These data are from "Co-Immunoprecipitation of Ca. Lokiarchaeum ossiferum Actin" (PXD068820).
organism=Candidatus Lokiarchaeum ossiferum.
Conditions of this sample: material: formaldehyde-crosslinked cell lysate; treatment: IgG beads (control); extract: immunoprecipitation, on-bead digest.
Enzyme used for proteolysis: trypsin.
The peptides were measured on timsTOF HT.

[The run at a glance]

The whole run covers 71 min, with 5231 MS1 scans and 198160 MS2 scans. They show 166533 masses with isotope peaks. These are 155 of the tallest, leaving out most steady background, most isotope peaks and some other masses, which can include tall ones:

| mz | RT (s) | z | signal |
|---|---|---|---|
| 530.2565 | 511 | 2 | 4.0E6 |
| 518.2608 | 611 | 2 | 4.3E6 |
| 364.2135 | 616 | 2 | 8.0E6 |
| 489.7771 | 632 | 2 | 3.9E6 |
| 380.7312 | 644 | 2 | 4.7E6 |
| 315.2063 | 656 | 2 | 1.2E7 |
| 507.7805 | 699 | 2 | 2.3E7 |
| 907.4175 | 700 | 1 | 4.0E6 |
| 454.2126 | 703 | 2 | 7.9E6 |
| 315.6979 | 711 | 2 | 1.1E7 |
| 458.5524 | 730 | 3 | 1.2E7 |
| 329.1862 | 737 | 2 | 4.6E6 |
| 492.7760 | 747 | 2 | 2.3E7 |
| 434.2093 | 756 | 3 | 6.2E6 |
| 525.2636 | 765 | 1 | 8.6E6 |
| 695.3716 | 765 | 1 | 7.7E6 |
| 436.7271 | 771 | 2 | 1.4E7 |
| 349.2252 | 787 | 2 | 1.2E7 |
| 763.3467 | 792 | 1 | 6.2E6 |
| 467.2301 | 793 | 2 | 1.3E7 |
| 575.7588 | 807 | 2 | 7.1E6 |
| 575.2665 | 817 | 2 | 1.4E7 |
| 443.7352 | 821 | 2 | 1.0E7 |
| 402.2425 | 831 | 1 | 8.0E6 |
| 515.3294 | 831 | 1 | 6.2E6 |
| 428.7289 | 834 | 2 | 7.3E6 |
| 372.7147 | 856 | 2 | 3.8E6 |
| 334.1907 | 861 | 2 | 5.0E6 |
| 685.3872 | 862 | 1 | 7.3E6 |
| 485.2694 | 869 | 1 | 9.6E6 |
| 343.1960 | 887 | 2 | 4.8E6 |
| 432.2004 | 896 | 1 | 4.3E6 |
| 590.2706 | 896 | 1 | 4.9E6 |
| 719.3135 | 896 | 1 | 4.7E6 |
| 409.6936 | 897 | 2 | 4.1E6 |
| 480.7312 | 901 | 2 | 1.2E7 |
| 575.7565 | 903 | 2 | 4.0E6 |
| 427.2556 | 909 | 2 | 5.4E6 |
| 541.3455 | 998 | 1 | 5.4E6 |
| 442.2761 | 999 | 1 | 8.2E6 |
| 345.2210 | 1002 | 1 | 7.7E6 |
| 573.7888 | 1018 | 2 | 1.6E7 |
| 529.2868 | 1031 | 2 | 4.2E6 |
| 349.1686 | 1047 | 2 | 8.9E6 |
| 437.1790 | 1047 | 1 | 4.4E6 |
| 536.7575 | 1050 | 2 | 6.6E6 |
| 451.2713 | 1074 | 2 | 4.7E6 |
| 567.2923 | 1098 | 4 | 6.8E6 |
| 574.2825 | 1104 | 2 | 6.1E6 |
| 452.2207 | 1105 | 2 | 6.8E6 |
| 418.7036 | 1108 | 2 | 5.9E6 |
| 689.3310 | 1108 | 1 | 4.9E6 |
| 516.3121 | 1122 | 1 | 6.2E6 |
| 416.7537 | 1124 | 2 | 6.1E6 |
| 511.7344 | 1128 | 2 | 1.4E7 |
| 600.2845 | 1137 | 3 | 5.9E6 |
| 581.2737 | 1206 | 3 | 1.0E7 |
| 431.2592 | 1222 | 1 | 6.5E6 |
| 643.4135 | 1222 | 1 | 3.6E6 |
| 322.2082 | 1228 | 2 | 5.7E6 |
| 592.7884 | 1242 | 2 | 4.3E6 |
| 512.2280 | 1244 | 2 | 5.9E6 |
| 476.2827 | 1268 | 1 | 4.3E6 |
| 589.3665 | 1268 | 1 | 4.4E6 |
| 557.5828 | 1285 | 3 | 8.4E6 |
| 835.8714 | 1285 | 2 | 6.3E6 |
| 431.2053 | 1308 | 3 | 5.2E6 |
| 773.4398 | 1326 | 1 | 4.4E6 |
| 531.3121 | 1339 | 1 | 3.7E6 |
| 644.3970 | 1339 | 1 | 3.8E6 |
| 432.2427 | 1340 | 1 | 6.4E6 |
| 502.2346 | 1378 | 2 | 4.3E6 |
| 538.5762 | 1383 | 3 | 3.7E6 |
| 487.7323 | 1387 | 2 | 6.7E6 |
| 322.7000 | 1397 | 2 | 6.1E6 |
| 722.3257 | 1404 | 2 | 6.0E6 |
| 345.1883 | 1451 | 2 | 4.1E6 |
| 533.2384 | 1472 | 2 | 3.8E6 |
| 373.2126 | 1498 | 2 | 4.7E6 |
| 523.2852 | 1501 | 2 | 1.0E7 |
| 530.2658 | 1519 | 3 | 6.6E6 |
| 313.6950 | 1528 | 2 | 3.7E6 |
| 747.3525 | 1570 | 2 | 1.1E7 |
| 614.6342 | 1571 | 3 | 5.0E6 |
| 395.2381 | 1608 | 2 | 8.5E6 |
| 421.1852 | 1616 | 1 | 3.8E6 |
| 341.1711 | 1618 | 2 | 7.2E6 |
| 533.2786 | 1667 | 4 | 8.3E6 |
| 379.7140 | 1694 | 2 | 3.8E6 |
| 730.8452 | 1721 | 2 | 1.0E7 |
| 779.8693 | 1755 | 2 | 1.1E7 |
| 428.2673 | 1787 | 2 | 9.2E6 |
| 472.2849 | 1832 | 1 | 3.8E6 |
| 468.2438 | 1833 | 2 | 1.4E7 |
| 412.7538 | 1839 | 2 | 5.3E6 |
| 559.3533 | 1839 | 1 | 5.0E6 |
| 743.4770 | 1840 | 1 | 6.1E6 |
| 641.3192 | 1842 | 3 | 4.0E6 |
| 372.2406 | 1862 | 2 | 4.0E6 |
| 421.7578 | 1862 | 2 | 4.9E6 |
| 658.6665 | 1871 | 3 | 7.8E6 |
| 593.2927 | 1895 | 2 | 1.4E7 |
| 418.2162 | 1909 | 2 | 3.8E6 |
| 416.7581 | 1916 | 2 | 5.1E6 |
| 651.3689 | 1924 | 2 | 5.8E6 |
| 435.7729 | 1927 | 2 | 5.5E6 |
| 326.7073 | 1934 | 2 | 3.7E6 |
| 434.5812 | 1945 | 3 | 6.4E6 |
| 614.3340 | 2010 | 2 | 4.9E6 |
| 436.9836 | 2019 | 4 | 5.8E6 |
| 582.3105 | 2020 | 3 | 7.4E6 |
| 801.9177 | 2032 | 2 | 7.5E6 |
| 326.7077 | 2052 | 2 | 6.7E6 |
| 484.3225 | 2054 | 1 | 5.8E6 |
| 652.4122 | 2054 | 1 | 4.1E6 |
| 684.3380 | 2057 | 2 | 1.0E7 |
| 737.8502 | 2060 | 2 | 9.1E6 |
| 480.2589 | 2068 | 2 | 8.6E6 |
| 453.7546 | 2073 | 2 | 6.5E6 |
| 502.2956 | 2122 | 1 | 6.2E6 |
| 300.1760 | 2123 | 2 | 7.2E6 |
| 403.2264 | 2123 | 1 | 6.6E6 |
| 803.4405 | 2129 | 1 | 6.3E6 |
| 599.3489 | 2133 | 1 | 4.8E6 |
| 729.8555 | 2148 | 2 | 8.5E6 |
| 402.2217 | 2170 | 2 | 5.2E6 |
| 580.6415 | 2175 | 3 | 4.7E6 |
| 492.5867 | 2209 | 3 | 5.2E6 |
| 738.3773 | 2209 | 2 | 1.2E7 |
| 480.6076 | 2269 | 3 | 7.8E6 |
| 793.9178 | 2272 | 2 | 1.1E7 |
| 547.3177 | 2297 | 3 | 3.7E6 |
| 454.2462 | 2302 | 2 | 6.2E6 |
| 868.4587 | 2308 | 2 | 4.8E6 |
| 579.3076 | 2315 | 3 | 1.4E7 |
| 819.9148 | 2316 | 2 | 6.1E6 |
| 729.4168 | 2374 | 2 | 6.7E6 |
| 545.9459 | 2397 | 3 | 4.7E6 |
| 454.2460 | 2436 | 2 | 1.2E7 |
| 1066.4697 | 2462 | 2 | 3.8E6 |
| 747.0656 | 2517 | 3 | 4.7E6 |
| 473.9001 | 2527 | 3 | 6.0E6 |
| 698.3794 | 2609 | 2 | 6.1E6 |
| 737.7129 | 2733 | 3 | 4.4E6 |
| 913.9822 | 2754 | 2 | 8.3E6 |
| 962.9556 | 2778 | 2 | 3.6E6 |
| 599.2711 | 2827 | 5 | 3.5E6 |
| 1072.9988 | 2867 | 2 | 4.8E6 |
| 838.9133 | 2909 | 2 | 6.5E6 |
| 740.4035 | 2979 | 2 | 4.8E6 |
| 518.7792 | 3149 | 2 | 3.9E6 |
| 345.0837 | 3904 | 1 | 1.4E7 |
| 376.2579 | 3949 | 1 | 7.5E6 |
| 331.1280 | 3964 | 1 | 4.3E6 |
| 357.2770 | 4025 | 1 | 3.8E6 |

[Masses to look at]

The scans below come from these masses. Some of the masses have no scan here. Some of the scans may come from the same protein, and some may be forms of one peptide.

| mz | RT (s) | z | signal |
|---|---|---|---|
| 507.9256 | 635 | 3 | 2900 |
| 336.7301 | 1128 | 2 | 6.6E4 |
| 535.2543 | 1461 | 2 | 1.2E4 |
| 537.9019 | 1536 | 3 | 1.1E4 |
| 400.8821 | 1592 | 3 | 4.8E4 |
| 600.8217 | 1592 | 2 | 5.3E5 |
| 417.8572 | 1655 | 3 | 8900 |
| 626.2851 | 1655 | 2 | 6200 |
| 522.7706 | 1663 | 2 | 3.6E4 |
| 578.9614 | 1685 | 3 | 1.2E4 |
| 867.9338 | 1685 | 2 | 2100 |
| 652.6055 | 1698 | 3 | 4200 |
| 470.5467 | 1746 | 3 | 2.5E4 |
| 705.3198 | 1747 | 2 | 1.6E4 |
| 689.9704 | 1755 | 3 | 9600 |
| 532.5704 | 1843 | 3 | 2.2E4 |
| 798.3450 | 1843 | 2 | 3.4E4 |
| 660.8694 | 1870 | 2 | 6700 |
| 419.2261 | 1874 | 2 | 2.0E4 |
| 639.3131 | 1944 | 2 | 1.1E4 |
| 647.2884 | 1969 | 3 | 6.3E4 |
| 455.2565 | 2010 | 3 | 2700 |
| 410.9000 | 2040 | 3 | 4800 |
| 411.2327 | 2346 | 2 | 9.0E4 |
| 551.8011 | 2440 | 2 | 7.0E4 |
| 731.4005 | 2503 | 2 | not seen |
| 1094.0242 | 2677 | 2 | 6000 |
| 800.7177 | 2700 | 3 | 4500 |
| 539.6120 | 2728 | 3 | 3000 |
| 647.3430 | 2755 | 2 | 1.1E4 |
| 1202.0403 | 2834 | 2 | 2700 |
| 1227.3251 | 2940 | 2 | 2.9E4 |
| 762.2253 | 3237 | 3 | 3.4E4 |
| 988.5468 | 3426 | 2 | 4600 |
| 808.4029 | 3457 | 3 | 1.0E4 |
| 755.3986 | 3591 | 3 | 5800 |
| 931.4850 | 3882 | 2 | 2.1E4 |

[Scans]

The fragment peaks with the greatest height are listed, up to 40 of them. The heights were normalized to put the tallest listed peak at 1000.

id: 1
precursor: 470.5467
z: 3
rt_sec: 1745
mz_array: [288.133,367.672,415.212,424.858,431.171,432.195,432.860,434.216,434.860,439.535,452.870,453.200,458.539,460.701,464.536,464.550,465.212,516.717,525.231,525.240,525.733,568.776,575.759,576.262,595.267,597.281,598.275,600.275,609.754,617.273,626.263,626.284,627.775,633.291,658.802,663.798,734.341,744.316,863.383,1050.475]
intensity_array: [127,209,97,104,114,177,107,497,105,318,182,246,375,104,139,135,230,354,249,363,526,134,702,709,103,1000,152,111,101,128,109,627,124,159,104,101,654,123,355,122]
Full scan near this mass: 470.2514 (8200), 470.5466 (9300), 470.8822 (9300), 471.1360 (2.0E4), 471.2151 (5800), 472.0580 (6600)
Proposed sequence: GTTTWEHYQMR 99%
Source protein: Small ribosomal subunit protein uS10 (rps10, A0ABY6HK25)
Matched peaks:
  288.133 internal TW
  367.672 y5 2+
  432.195 y6 2+
  434.216 y3
  516.717 y7-NH3 2+
  525.231 y7 2+
  575.759 y8 2+
  576.262 y8 2+ iso1
  597.281 y4
  609.754 b10-NH3 2+
  617.273 y9-H2O 2+
  626.284 y9 2+
  734.341 y5
  863.383 y6

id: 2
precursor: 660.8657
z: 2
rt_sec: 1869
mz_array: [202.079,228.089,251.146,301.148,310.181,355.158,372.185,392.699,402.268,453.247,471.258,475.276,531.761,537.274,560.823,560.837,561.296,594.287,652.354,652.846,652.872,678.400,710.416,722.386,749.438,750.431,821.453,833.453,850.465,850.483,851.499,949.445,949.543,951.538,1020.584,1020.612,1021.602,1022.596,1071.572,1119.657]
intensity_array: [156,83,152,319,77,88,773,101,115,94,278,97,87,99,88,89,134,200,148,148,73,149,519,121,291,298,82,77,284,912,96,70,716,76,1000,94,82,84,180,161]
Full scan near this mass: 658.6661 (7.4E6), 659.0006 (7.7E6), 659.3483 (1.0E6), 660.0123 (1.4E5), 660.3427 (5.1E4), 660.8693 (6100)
Proposed sequence: SNVAVTAEFVRK 99%
Source protein: OB domain-containing protein (NEF87_002662, A0ABY6HU33)
Matched peaks:
  202.079 b2
  301.148 b3
  355.158 b4-NH3
  372.185 b4
  453.247 b5-H2O
  471.258 b5
  475.276 y8 2+
  652.354 p-NH3 2+
  678.400 y5
  749.438 y6
  833.453 y7-NH3
  850.483 y7
  949.543 y8
  1020.584 y9
  1119.657 y10

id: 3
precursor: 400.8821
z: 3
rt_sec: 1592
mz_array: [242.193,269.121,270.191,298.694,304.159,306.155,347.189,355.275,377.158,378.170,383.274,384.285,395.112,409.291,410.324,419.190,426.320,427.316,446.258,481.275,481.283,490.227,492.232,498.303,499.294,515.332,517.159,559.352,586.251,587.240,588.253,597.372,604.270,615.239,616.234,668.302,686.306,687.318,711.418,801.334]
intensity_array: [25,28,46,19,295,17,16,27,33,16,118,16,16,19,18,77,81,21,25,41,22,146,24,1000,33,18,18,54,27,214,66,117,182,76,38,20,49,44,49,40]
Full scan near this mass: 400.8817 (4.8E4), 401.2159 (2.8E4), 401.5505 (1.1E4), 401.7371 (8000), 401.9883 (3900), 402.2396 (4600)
Proposed sequence: RLIDVNADER 99%
Source protein: Small ribosomal subunit protein uS10 (rps10, A0ABY6HK25)
Matched peaks:
  242.193 a2
  270.191 b2
  304.159 y2
  355.275 a3
  383.274 b3
  419.190 y3
  481.275 b4-NH3
  490.227 y4
  498.303 b4
  586.251 y5-H2O
  587.240 y5-NH3
  597.372 b5
  604.270 y5
  686.306 y6-NH3
  711.418 b6
  801.334 y7-NH3

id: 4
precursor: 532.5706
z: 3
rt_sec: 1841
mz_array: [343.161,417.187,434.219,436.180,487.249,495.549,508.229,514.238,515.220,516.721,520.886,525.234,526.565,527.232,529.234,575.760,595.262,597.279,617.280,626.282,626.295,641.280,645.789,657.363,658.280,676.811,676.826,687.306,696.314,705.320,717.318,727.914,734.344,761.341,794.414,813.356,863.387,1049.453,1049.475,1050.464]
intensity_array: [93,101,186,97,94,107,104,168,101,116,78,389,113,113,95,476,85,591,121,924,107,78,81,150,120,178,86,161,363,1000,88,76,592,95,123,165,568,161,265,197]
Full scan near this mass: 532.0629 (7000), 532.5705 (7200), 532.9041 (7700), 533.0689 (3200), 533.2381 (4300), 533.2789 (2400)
Relative to scan 1, this peptide measures about 186.07 Da heavier. The peaks in common include that scan's y3, y4, y5, y6, y7 2+, y8 2+ and y9 2+.
Proposed sequence: GEGTTTWEHYQMR 99%
Source protein: Small ribosomal subunit protein uS10 (rps10, A0ABY6HK25)
Matched peaks:
  417.187 y3-NH3
  434.219 y3
  516.721 y7-NH3 2+
  525.234 y7 2+
  526.565 p-H2O 3+
  529.234 b6-H2O
  575.760 y8 2+
  597.279 y4
  617.280 y9-H2O 2+
  626.282 y9 2+
  676.811 y10 2+
  696.314 y11-H2O 2+
  705.320 y11 2+
  717.318 y5-NH3
  734.344 y5
  863.387 y6
  1049.453 y7
  1050.464 y7 iso1

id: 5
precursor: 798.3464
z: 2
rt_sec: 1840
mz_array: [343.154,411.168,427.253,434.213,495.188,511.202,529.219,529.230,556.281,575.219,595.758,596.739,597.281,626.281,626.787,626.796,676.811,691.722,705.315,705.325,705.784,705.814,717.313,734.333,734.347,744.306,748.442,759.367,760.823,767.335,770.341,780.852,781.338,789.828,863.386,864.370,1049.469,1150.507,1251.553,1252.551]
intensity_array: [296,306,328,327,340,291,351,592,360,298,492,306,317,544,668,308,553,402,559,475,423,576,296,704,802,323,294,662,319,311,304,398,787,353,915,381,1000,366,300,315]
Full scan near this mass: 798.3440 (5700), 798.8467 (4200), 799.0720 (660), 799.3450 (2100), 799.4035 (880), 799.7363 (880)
Same neutral mass as scan 4, at another charge and at about the same time. The peaks in common include that scan's y3, y4, y5, y6, y7, y9 2+, y10 2+ and y11 2+.
Proposed sequence: GEGTTTWEHYQMR 99%
Source protein: Small ribosomal subunit protein uS10 (rps10, A0ABY6HK25)
Matched peaks:
  434.213 y3
  529.230 b6-H2O
  597.281 y4
  626.281 y9 2+
  626.787 y9 2+ iso1
  676.811 y10 2+
  705.315 y11 2+
  705.814 y11 2+ iso1
  717.313 y5-NH3
  734.347 y5
  760.823 y12-H2O 2+
  789.828 p-NH3 2+
  863.386 y6
  1049.469 y7
  1150.507 y8
  1251.553 y9
  1252.551 y9 iso1

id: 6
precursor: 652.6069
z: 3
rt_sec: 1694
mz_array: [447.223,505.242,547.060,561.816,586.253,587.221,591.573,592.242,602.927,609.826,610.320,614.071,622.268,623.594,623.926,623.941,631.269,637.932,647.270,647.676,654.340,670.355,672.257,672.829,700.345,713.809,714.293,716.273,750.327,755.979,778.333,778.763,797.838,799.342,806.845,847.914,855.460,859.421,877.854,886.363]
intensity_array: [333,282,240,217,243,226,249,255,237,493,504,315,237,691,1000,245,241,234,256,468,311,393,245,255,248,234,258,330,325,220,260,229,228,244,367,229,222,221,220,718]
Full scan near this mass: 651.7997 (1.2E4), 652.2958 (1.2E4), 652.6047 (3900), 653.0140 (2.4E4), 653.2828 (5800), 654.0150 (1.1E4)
Proposed sequence: SPC(cam)GEGTTTWEHYQM(ox)R 60%
Source protein: Small ribosomal subunit protein uS10 (rps10, A0ABY6HK25), if the peptide is right
Matched peaks:
  623.594 y15 3+
  623.926 y15 3+ iso1
  631.269 p-CH4SO 3+
  672.257 b12 2+
  750.327 y5
  797.838 y13-NH3 2+
  877.854 y14-NH3 2+
  886.363 y14 2+

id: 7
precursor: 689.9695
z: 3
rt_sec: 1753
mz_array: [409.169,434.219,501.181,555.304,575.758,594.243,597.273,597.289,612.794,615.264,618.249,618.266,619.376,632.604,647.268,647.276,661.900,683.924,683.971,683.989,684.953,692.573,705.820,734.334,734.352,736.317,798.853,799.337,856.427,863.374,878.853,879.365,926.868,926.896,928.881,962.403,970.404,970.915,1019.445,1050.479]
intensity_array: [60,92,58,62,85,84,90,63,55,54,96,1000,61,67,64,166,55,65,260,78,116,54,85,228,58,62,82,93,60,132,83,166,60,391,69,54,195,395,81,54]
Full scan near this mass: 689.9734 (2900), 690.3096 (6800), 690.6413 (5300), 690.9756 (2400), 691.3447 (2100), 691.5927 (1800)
Relative to scan 4, this peptide measures about 472.20 Da heavier. The peaks in common include scan 4's y3, y4, y5, y6 and y8 2+.
Proposed sequence: KSPC(cam)GEGTTTWEHYQMR 99%
Source protein: Small ribosomal subunit protein uS10 (rps10, A0ABY6HK25)
Matched peaks:
  434.219 y3
  575.758 y8 2+
  597.289 y4
  618.266 y15 3+
  647.276 y16 3+
  683.971 p-H2O 3+
  734.334 y5
  736.317 b13 2+
  799.337 b8-H2O
  863.374 y6
  926.896 y15 2+
  970.404 y16 2+
  1019.445 b10

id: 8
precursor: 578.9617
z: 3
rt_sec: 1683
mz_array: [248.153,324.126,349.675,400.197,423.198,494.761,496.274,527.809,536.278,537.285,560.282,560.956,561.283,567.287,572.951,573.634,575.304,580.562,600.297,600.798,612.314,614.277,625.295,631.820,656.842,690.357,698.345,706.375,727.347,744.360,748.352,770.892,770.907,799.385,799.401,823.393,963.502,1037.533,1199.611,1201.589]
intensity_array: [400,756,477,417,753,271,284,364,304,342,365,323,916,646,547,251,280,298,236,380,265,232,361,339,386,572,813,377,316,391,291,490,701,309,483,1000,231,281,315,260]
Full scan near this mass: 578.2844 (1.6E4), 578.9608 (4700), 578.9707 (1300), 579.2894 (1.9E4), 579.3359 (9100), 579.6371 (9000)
Proposed sequence: GHEVITADLTHSPETK 99%
Source protein: GDP-L-fucose synthase (NEF87_004309, A0ABY6HWW9)
Matched peaks:
  324.126 b3
  349.675 y6 2+
  400.197 y7 2+
  423.198 b4
  536.278 b5
  561.283 y5
  572.951 p-H2O 3+
  600.297 y11 2+
  656.842 y12 2+
  690.357 b7-H2O
  698.345 y6
  706.375 y13 2+
  744.360 b14 2+
  770.892 y14 2+
  799.401 y7
  823.393 b8
  1037.533 b10
  1199.611 y11

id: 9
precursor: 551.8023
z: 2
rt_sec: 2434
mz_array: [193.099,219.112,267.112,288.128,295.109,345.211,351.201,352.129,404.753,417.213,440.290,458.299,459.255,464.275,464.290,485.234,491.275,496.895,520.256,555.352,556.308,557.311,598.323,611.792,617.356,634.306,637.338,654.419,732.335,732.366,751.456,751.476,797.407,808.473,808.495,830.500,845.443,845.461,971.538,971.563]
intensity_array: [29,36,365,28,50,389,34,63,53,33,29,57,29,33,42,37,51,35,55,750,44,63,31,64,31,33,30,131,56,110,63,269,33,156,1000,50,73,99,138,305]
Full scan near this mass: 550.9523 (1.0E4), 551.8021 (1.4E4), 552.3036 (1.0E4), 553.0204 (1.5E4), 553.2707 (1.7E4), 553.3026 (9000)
Proposed sequence: MYGPVPLPTK 99%
Source protein: Small ribosomal subunit protein uS10 (rps10, A0ABY6HK25)
Matched peaks:
  267.112 a2
  295.109 b2
  345.211 y3
  351.201 internal GPVP
  352.129 b3
  404.753 y8 2+
  417.213 internal YGPV
  440.290 y4-H2O
  458.299 y4
  555.352 y5
  654.419 y6
  751.476 y7
  808.495 y8
  971.563 y9

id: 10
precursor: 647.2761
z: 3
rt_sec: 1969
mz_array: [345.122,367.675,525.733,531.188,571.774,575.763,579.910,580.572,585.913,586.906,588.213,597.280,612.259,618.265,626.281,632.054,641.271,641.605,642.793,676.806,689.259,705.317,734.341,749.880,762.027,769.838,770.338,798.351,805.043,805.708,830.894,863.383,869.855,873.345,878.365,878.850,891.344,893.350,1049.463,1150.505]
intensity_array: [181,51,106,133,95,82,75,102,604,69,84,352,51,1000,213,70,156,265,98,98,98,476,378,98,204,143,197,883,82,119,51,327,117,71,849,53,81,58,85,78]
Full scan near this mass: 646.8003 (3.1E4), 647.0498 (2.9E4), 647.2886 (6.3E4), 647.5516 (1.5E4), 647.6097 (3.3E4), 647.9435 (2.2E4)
Against scan 7, the neutral mass is about 128.08 Da lighter. The peaks in common include that scan's y4, y5, y6, y8 2+ and y15 3+. Moved by the same mass: scan 7's b10 to 891.344 (b9 here).
Proposed sequence: SPC(cam)GEGTTTWEHYQMR 99%
Source protein: Small ribosomal subunit protein uS10 (rps10, A0ABY6HK25)
Matched peaks:
  345.122 b3
  367.675 y5 2+
  531.188 b5
  575.763 y8 2+
  585.913 y14 3+
  588.213 b6
  597.280 y4
  618.265 y15 3+
  626.281 y9 2+
  641.271 p-H2O 3+
  641.605 p-NH3 3+
  676.806 y10 2+
  689.259 b7
  705.317 y11 2+
  734.341 y5
  769.838 y12 2+
  770.338 y12 2+ iso1
  798.351 y13 2+
  863.383 y6
  869.855 y14-NH3 2+
  873.345 b9-H2O
  878.365 y14 2+
  891.344 b9
  1049.463 y7
  1150.505 y8

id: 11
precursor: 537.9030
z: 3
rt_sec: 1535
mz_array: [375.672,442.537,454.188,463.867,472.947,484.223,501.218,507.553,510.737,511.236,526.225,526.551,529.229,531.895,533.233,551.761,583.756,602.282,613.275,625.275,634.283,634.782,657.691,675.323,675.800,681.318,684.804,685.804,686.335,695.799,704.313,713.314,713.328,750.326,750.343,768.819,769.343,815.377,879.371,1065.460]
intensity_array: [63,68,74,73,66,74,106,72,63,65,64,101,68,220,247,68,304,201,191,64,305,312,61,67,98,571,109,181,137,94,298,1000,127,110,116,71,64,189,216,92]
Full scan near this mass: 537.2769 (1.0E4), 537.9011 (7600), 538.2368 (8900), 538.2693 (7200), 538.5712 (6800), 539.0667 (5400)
Relative to scan 4, this peptide measures about 16.00 Da heavier. Shifted by that mass, divided by the ion's charge: scan 4's y4 to 613.275, y5 to 750.343, y6 to 879.371, y7 to 1065.460, y7 2+ to 533.233.
Proposed sequence: GEGTTTWEHYQM(ox)R 99%
Source protein: Small ribosomal subunit protein uS10 (rps10, A0ABY6HK25)
Matched peaks:
  375.672 y5 2+
  529.229 b6-H2O
  531.895 p-H2O 3+
  533.233 y7 2+
  551.761 y8-CH4SO 2+
  583.756 y8 2+
  602.282 y9-CH4SO 2+
  613.275 y4
  625.275 y9-H2O 2+
  634.283 y9 2+
  634.782 y9 2+ iso1
  675.800 y10-H2O 2+
  681.318 y11-CH4SO 2+
  684.804 y10 2+
  686.335 y5-CH4SO
  704.313 y11-H2O 2+
  713.314 y11 2+
  750.343 y5
  815.377 y6-CH4SO
  879.371 y6
  1065.460 y7

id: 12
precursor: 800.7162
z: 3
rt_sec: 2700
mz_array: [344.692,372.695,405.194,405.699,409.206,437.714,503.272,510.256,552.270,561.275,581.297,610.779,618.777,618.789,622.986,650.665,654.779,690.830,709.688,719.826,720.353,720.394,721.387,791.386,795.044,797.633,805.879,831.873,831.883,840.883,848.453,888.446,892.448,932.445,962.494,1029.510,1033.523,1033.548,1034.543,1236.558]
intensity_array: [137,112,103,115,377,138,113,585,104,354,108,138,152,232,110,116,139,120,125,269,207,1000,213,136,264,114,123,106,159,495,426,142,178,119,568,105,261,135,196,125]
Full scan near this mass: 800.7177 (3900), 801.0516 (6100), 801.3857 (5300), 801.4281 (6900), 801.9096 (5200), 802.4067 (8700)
Proposed sequence: IRDGFMATQTDMANQPITFDK 99%
Source protein: SDR family oxidoreductase (NEF87_002424, A0ABY6HUL1)
Matched peaks:
  409.206 y3
  437.714 b8-H2O 2+
  510.256 y4
  552.270 b10-H2O 2+
  561.275 b10 2+
  618.789 b11 2+
  690.830 y12 2+
  719.826 b13 2+
  720.353 b6
  720.394 y6
  791.386 b7
  795.044 p-NH3 3+
  831.873 b15-H2O 2+
  831.883 y15-H2O 2+
  840.883 b15 2+
  848.453 y7
  892.448 b8
  962.494 y8
  1033.523 y9
  1236.558 b11

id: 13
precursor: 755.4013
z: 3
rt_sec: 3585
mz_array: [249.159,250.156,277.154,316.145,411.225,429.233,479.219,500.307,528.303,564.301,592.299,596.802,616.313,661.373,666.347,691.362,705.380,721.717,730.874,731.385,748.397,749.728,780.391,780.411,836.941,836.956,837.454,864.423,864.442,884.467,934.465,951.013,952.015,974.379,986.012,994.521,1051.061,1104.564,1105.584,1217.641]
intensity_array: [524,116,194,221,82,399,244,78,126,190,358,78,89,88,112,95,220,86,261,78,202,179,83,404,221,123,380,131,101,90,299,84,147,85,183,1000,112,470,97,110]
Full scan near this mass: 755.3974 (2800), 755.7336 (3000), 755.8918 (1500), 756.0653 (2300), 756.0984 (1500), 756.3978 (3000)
Proposed sequence: YISDLIVENLGIADSHITYK 99%
Source protein: GDP-L-fucose synthase (NEF87_004309, A0ABY6HWW9)
Matched peaks:
  249.159 a2
  277.154 b2
  411.225 y3
  429.233 internal ISDL
  479.219 b4
  564.301 a5
  592.299 b5
  661.373 y5
  666.347 y12 2+
  705.380 b6
  730.874 y13 2+
  731.385 y6-NH3
  748.397 y6
  749.728 p-NH3 3+
  780.411 y14 2+
  836.956 y15 2+
  934.465 y8
  951.013 y17 2+
  986.012 y18-NH3 2+
  994.521 y18 2+
  1051.061 y19 2+
  1104.564 y10
  1217.641 b11

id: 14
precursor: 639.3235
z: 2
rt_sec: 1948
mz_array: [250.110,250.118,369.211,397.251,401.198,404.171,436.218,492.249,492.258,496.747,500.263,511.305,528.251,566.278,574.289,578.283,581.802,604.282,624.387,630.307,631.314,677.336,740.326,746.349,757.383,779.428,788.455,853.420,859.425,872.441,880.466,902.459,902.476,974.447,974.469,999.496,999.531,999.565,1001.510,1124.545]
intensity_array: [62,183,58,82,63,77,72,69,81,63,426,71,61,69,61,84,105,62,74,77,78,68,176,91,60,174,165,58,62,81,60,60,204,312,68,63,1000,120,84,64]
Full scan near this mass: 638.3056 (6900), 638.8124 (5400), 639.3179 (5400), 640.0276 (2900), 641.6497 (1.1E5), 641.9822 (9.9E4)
Proposed sequence: NYPDYINHIK with an M+1 precursor 98%
Source protein: GDP-L-fucose synthase (NEF87_004309, A0ABY6HWW9)
Matched peaks:
  250.118 a2
  397.251 y3
  500.263 y8 2+
  511.305 y4
  581.802 y9 2+
  624.387 y5
  630.307 p-NH3 2+
  902.476 y7
  999.531 y8

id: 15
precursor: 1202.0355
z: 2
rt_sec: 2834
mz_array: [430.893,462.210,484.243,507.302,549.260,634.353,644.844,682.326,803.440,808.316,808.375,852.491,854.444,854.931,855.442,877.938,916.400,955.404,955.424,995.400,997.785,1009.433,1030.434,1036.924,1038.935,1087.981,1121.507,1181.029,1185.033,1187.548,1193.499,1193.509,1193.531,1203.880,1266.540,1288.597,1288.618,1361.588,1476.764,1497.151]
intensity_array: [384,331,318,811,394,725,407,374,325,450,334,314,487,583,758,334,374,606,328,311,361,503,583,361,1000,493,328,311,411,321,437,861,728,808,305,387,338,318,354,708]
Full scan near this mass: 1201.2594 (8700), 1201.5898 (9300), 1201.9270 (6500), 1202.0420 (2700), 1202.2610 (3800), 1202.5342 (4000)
Proposed sequence: EVVEQNSEDSFLAESFESNSR 60%
Source protein: OB domain-containing protein (NEF87_002662, A0ABY6HU33), if the peptide is right
Matched peaks:
  955.404 y8
  1009.433 y9-NH3
  1030.434 b9
  1087.981 y19 2+
  1121.507 y10-H2O
  1193.509 p-NH3 2+

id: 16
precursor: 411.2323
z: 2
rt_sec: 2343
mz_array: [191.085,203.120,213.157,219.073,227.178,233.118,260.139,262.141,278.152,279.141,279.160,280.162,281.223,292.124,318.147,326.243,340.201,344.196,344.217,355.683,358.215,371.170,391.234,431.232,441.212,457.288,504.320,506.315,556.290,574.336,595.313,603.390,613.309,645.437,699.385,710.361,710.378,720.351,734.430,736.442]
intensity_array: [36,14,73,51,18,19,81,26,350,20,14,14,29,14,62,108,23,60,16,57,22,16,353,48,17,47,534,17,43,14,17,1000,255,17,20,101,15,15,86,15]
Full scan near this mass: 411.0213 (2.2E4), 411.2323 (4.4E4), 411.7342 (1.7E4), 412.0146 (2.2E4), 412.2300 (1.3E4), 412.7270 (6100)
Proposed sequence: SMVLIMK 99%
Source protein: Small ribosomal subunit protein uS10 (rps10, A0ABY6HK25)
Matched peaks:
  191.085 a2
  278.152 y2
  318.147 b3
  326.243 internal VLI
  358.215 internal LIM
  391.234 y3
  431.232 b4
  504.320 y4
  603.390 y5
  734.430 y6

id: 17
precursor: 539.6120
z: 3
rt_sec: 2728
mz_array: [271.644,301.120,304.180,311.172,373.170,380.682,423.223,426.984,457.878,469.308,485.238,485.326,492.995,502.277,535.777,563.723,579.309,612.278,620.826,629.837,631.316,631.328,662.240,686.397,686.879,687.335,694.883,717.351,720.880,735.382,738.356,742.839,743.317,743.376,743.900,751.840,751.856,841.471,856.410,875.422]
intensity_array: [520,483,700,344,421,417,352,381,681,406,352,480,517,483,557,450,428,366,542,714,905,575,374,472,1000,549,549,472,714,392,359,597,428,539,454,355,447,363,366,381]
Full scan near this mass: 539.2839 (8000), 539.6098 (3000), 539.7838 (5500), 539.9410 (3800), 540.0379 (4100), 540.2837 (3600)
Proposed sequence: MNLTHYILEQAQR 90%
Source protein: 4-hydroxybutyrate--CoA ligase 2 (NEF87_003610, A0ABY6HUX8)
Matched peaks:
  380.682 b6 2+
  502.277 y4
  579.309 y9 2+
  620.826 y10-H2O 2+
  629.837 y10 2+
  631.316 y5
  743.317 b6-NH3
  856.410 b7-NH3

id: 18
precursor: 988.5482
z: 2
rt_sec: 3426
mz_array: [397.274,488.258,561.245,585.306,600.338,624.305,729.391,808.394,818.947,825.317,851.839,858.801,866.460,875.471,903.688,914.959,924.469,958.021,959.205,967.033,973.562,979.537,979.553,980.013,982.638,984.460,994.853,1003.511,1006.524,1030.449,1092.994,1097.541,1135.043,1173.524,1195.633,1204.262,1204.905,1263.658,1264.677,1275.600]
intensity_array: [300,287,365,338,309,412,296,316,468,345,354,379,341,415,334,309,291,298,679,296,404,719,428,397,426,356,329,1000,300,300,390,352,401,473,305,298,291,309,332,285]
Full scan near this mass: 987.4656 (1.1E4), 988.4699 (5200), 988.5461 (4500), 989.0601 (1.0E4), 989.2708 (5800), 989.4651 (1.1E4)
Proposed sequence: ILITGGTGFIGTNLSNELR 60%
Source protein: GDP-L-fucose synthase (NEF87_004309, A0ABY6HWW9), if the peptide is right
Matched peaks:
  866.460 y17-H2O 2+
  875.471 y17 2+
  973.562 b10
  979.537 p-H2O 2+
  980.013 p-NH3 2+
  1003.511 y9
  1263.658 y11

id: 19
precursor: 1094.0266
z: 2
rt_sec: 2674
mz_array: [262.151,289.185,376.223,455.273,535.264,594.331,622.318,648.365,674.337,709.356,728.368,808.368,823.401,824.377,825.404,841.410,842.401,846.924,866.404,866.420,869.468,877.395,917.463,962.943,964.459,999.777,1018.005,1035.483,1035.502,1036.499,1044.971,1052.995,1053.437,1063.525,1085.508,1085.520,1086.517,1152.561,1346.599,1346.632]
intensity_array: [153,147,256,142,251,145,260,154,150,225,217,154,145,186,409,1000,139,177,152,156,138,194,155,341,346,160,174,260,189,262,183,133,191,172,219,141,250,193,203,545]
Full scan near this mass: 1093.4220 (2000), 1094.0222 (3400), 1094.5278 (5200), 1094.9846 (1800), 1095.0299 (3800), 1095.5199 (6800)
Proposed sequence: VYLYTSNPDVASGDGIAMASR 90%
Source protein: L-aspartate oxidase (NEF87_003737, A0ABY6HYQ4)
Matched peaks:
  262.151 y2
  376.223 b3
  535.264 y5
  622.318 b5-H2O
  709.356 b6-H2O
  823.401 b7-H2O
  824.377 b7-NH3
  841.410 b7
  962.943 y19 2+
  964.459 y10
  1035.483 y11
  1085.508 p-NH3 2+
  1152.561 b10
  1346.632 y14

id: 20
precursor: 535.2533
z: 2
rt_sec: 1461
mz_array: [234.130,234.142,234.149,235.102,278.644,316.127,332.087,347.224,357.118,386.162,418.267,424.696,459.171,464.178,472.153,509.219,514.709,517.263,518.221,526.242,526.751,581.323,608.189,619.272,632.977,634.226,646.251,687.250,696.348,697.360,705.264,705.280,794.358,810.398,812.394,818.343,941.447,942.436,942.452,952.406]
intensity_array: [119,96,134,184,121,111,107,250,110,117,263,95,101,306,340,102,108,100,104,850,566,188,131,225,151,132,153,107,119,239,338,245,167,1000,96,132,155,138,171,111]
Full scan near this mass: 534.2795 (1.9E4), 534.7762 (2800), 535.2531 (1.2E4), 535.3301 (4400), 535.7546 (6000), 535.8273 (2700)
Proposed sequence: QMNDYAISK 99%
Source protein: GDP-L-fucose synthase (NEF87_004309, A0ABY6HWW9)
Matched peaks:
  234.142 y2
  347.224 y3
  357.118 b3-NH3
  418.267 y4
  472.153 b4-NH3
  526.242 p-H2O 2+
  581.323 y5
  634.226 b5-H2O
  696.348 y6
  705.264 b6-H2O
  810.398 y7
  818.343 b7-H2O
  941.447 y8
  942.452 y8 iso1

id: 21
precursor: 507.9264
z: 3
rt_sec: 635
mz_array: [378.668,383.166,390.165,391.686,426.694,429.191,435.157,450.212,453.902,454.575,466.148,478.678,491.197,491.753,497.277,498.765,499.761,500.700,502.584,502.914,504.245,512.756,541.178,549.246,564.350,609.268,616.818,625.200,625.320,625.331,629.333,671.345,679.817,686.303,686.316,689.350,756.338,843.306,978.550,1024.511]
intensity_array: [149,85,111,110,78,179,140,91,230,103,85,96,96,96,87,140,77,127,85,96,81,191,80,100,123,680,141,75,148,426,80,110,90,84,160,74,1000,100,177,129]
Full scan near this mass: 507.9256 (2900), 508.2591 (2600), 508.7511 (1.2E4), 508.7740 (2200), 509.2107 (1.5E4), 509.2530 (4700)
Proposed sequence: GSQPKPIQHNQC(cam)K 85%
Source protein: Large ribosomal subunit protein eL42 (rpl44e, A0ABY6HP30)
Matched peaks:
  504.245 y8-NH3 2+
  512.756 y8 2+
  549.246 y4
  564.350 internal PKPIQ
  616.818 y10-NH3 2+
  625.331 y10 2+
  679.817 b12-NH3 2+
  686.303 y5
  689.350 y11 2+
  1024.511 y8

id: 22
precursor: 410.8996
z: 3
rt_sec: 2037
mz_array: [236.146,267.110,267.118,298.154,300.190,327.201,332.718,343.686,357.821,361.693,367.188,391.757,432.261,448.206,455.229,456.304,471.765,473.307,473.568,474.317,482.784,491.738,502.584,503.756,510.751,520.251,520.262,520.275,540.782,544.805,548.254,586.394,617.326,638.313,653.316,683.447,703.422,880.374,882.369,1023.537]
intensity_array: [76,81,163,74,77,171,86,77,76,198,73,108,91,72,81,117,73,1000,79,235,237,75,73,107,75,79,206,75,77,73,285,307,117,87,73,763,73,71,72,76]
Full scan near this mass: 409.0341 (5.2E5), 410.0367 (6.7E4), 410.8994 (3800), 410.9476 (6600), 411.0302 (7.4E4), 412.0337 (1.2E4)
Compared with scan 9, the neutral mass is about 128.09 Da heavier. Shifted by that mass: that scan's y3 to 473.307 (y4 here), y4 to 586.394 (y5 here), y5 to 683.447 (y6 here).
Proposed sequence: MYGPVPLPTKK 90%
Source protein: Small ribosomal subunit protein uS10 (rps10, A0ABY6HK25)
Matched peaks:
  267.118 a2
  327.201 internal PTK
  391.757 y7 2+
  473.307 y4
  520.262 a5
  548.254 b5
  586.394 y5
  683.447 y6

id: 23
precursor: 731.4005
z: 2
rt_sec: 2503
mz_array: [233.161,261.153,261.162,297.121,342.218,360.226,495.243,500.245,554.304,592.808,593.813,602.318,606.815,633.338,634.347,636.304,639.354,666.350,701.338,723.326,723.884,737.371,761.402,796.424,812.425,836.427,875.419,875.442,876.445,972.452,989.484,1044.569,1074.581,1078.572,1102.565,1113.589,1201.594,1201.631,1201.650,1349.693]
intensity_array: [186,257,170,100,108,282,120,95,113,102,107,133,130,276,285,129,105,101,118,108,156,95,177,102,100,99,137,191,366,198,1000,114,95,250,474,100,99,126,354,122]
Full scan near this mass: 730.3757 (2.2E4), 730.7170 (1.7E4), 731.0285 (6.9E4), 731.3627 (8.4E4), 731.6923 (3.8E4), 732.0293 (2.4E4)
Proposed sequence: IFVLNNQGQVMAK 99%
Source protein: Uncharacterized protein (NEF87_002143, A0ABY6HR91)
Matched peaks:
  233.161 a2
  261.162 b2
  342.218 b3-H2O
  360.226 b3
  495.243 y9 2+
  592.808 y11-NH3 2+
  633.338 y6
  666.350 y12-NH3 2+
  761.402 y7
  812.425 b7-NH3
  875.442 y8
  972.452 y9-NH3
  989.484 y9
  1102.565 y10
  1113.589 b10
  1201.631 y11

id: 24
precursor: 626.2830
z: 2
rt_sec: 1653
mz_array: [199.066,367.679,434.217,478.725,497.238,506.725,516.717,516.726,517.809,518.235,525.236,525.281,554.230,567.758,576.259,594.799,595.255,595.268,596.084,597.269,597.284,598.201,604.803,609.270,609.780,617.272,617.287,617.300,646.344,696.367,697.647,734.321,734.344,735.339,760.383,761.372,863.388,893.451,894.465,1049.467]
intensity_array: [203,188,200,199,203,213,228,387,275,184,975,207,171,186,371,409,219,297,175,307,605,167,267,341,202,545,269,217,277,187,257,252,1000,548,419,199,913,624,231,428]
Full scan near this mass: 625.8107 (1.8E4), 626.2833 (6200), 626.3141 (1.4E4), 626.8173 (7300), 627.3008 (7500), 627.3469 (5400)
Compared with scan 1, this peptide measures about 158.07 Da lighter. The peaks in common include that scan's y3, y4, y5, y5 2+, y6 and y7 2+.
Proposed sequence: TTWEHYQMR 99%
Source protein: Small ribosomal subunit protein uS10 (rps10, A0ABY6HK25)
Matched peaks:
  367.679 y5 2+
  434.217 y3
  516.726 y7-NH3 2+
  518.235 b4
  525.236 y7 2+
  597.284 y4
  617.272 p-H2O 2+
  734.344 y5
  863.388 y6
  1049.467 y7

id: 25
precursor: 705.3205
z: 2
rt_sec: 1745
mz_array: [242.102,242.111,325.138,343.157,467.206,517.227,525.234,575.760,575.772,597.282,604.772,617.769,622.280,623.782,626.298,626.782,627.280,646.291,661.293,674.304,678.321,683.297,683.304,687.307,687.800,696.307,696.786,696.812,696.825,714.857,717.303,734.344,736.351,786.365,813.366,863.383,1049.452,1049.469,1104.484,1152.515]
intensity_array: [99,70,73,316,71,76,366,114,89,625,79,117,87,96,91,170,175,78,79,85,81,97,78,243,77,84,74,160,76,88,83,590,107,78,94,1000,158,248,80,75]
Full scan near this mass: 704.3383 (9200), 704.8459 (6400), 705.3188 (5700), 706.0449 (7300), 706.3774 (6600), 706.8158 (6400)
Same neutral mass as scan 1, at another charge and at about the same time. The peaks in common include scan 1's y4, y5, y6, y7 2+ and y8 2+.
Proposed sequence: GTTTWEHYQMR 99%
Source protein: Small ribosomal subunit protein uS10 (rps10, A0ABY6HK25)
Matched peaks:
  242.111 b3-H2O
  343.157 b4-H2O
  525.234 y7 2+
  575.760 y8 2+
  597.282 y4
  617.769 y9-NH3 2+
  696.307 p-H2O 2+
  696.812 p-NH3 2+
  717.303 y5-NH3
  734.344 y5
  813.366 b7
  863.383 y6
  1049.469 y7
  1104.484 b9

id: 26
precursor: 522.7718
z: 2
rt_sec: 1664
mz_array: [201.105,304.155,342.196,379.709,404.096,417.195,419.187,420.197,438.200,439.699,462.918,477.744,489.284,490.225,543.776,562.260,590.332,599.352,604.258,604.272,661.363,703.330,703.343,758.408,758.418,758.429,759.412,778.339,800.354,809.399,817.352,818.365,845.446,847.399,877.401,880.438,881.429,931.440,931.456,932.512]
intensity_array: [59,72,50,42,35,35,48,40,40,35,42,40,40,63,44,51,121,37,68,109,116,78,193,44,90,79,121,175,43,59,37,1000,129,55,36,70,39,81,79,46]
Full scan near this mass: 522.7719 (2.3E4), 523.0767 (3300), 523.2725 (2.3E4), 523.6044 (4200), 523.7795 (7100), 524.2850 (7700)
Compared with scan 3, the neutral mass is about 156.10 Da lighter. Recurring here: scan 3's y3, y4 and y5.
Proposed sequence: LIDVNADER 99%
Source protein: Small ribosomal subunit protein uS10 (rps10, A0ABY6HK25)
Matched peaks:
  342.196 b3
  419.187 y3
  490.225 y4
  604.272 y5
  703.343 y6
  800.354 y7-H2O
  818.365 y7
  931.440 y8

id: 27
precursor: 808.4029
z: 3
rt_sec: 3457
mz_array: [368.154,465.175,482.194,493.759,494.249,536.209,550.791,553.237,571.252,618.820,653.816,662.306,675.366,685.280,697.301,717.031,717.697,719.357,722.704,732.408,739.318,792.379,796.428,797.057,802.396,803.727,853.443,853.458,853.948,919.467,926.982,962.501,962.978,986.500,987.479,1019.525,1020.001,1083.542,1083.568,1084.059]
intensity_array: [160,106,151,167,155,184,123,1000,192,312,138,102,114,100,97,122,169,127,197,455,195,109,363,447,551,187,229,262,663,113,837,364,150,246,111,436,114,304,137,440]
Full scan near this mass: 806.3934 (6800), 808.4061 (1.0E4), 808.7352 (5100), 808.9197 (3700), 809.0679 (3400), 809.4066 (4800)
Proposed sequence: EQQNAFNEILHLPNLTEEQR 75%
Matched peaks:
  368.154 b3-H2O
  482.194 b4-H2O
  553.237 b5-H2O
  571.252 b5
  618.820 y10 2+
  653.816 b11-H2O 2+
  662.306 y5
  675.366 y11 2+
  719.357 b12 2+
  722.704 y18 3+
  796.428 y13 2+
  802.396 p-H2O 3+
  853.443 y14 2+
  926.982 y15 2+
  962.501 y16 2+
  986.500 y8
  987.479 b17-H2O 2+
  1019.525 y17 2+
  1083.542 y18 2+

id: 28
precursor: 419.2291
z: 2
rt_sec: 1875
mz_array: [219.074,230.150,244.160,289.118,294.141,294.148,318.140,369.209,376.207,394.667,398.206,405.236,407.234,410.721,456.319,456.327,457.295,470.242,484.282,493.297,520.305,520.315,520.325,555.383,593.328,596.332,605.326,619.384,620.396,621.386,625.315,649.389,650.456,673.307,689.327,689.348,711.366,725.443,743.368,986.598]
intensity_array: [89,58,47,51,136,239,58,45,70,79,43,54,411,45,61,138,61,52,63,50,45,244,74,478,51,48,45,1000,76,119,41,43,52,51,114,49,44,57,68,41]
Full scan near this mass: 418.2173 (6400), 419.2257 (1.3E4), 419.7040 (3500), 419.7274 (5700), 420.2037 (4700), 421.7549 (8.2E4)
Relative to scan 16, this peptide measures about 15.99 Da heavier. Shifted by that mass: scan 16's y2 to 294.148, y3 to 407.234, y4 to 520.315, y5 to 619.384.
Proposed sequence: SMVLIM(ox)K 95%
Source protein: Small ribosomal subunit protein uS10 (rps10, A0ABY6HK25)
Matched peaks:
  230.150 y2-CH4SO
  294.148 y2
  407.234 y3
  410.721 p-NH3 2+
  456.319 y4-CH4SO
  520.315 y4
  555.383 y5-CH4SO
  619.384 y5

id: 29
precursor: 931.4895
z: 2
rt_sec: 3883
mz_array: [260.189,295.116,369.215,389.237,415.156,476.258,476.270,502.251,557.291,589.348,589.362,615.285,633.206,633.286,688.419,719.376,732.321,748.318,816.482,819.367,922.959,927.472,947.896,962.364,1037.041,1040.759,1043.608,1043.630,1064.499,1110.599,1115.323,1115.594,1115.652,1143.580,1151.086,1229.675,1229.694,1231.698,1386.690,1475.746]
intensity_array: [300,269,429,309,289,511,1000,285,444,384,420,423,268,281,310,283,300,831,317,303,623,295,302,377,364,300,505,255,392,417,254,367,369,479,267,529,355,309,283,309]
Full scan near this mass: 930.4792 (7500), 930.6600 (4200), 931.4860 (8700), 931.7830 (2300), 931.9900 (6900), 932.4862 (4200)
Proposed sequence: LSSVDMDALNQVISEIK 99%
Source protein: Small ribosomal subunit protein uS10 (rps10, A0ABY6HK25)
Matched peaks:
  369.215 b4-H2O
  389.237 y3
  476.270 y4
  502.251 b5
  589.362 y5
  615.285 b6-H2O
  633.286 b6
  688.419 y6
  748.318 b7
  816.482 y7
  819.367 b8
  922.959 p-NH3 2+
  1043.608 y9
  1229.675 y11
  1386.690 b13
  1475.746 y13

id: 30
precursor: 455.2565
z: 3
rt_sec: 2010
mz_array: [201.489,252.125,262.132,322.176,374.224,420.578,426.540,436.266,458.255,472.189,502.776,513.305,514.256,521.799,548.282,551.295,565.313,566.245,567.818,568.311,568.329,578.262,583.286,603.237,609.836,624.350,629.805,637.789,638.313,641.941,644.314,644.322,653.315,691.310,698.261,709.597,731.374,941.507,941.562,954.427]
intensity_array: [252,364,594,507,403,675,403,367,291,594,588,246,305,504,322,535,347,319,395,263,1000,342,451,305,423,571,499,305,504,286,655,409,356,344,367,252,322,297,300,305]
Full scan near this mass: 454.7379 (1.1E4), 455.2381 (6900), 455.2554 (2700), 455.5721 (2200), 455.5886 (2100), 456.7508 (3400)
Proposed sequence: DLGHKIEIPVDK 90%
Source protein: GDP-L-fucose synthase (NEF87_004309, A0ABY6HWW9)
Matched peaks:
  458.255 y4
  551.295 b5
  568.329 y10 2+
  941.562 y8

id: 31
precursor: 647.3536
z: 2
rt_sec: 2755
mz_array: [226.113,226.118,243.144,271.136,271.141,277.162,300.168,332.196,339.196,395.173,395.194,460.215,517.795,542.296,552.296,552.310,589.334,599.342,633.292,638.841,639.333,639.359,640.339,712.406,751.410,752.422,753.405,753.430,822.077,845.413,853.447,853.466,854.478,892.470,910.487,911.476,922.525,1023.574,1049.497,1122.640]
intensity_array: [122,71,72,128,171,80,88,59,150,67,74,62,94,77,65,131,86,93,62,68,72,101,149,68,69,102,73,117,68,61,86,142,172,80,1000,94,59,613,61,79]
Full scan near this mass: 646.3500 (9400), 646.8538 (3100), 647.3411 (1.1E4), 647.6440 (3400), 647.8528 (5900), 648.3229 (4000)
Proposed sequence: GNVLGTISYIEK 99%
Source protein: Nickel-responsive regulator (NEF87_003520, A0ABY6HUP2)
Matched peaks:
  243.144 a3
  271.141 b3
  542.296 b6
  552.296 y4
  638.841 p-NH3 2+
  639.333 y5
  752.422 y6
  853.466 y7
  892.470 y8-H2O
  910.487 y8
  1023.574 y9
  1122.640 y10

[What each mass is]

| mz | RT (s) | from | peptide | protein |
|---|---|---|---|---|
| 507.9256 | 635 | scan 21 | GSQPKPIQHNQC(cam)K | rpl44e |
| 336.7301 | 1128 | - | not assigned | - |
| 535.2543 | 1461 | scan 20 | QMNDYAISK | GDP-L-fucose synthase (A0ABY6HWW9) |
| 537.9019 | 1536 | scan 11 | GEGTTTWEHYQM(ox)R | rps10 |
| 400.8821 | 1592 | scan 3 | RLIDVNADER | rps10 |
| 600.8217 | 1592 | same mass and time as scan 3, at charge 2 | RLIDVNADER | rps10 |
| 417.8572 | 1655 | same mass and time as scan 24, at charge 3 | TTWEHYQMR | rps10 |
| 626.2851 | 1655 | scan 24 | TTWEHYQMR | rps10 |
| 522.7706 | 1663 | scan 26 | LIDVNADER | rps10 |
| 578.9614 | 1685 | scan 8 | GHEVITADLTHSPETK | GDP-L-fucose synthase (A0ABY6HWW9) |
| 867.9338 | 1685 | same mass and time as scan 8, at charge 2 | GHEVITADLTHSPETK | GDP-L-fucose synthase (A0ABY6HWW9) |
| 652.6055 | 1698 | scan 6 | SPC(cam)GEGTTTWEHYQM(ox)R (uncertain) | rps10, if the peptide is right |
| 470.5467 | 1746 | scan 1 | GTTTWEHYQMR | rps10 |
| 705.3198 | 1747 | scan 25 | GTTTWEHYQMR | rps10 |
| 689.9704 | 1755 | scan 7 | KSPC(cam)GEGTTTWEHYQMR | rps10 |
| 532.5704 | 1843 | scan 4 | GEGTTTWEHYQMR | rps10 |
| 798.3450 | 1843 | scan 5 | GEGTTTWEHYQMR | rps10 |
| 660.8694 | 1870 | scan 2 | SNVAVTAEFVRK | OB domain-containing protein (A0ABY6HU33) |
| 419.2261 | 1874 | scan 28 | SMVLIM(ox)K | rps10 |
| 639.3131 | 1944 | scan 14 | NYPDYINHIK with an M+1 precursor | GDP-L-fucose synthase (A0ABY6HWW9) |
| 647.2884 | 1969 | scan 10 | SPC(cam)GEGTTTWEHYQMR | rps10 |
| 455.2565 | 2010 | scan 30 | DLGHKIEIPVDK | GDP-L-fucose synthase (A0ABY6HWW9) |
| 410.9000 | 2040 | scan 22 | MYGPVPLPTKK | rps10 |
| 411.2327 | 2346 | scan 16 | SMVLIMK | rps10 |
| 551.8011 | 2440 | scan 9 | MYGPVPLPTK | rps10 |
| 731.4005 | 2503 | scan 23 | IFVLNNQGQVMAK | Uncharacterized protein (A0ABY6HR91) |
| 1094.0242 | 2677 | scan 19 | VYLYTSNPDVASGDGIAMASR | L-aspartate oxidase (A0ABY6HYQ4) |
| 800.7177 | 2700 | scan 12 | IRDGFMATQTDMANQPITFDK | SDR family oxidoreductase (A0ABY6HUL1) |
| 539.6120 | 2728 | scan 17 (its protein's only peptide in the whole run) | MNLTHYILEQAQR | 4-hydroxybutyrate--CoA ligase 2 (A0ABY6HUX8) (rests on one peptide) |
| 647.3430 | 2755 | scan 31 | GNVLGTISYIEK | Nickel-responsive regulator (A0ABY6HUP2) |
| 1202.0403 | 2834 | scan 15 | EVVEQNSEDSFLAESFESNSR (uncertain) | OB domain-containing protein (A0ABY6HU33), if the peptide is right |
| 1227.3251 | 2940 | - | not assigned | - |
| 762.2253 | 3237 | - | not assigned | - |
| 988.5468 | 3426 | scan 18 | ILITGGTGFIGTNLSNELR (uncertain) | GDP-L-fucose synthase (A0ABY6HWW9), if the peptide is right |
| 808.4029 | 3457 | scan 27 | EQQNAFNEILHLPNLTEEQR (uncertain) | - |
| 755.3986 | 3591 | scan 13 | YISDLIVENLGIADSHITYK | GDP-L-fucose synthase (A0ABY6HWW9) |
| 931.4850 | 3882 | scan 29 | LSSVDMDALNQVISEIK | rps10 |

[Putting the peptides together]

- Scans 1, 3, 4, 5, 7, 9, 10, 11, 16, 22, 24, 25, 26, 28 and 29: 11 peptides of Small ribosomal subunit protein uS10 (rps10, A0ABY6HK25). These scans cover residues 8-24, 34-44, 51-67 and 71-87 of its 101 residues. Scan 6 may belong here too.
- Scans 8, 13, 14, 20 and 30: 5 peptides of GDP-L-fucose synthase (NEF87_004309, A0ABY6HWW9). These scans cover residues 24-39, 134-142, 240-259, 279-290 and 302-311 of its 313 residues. Scan 18 may belong here too.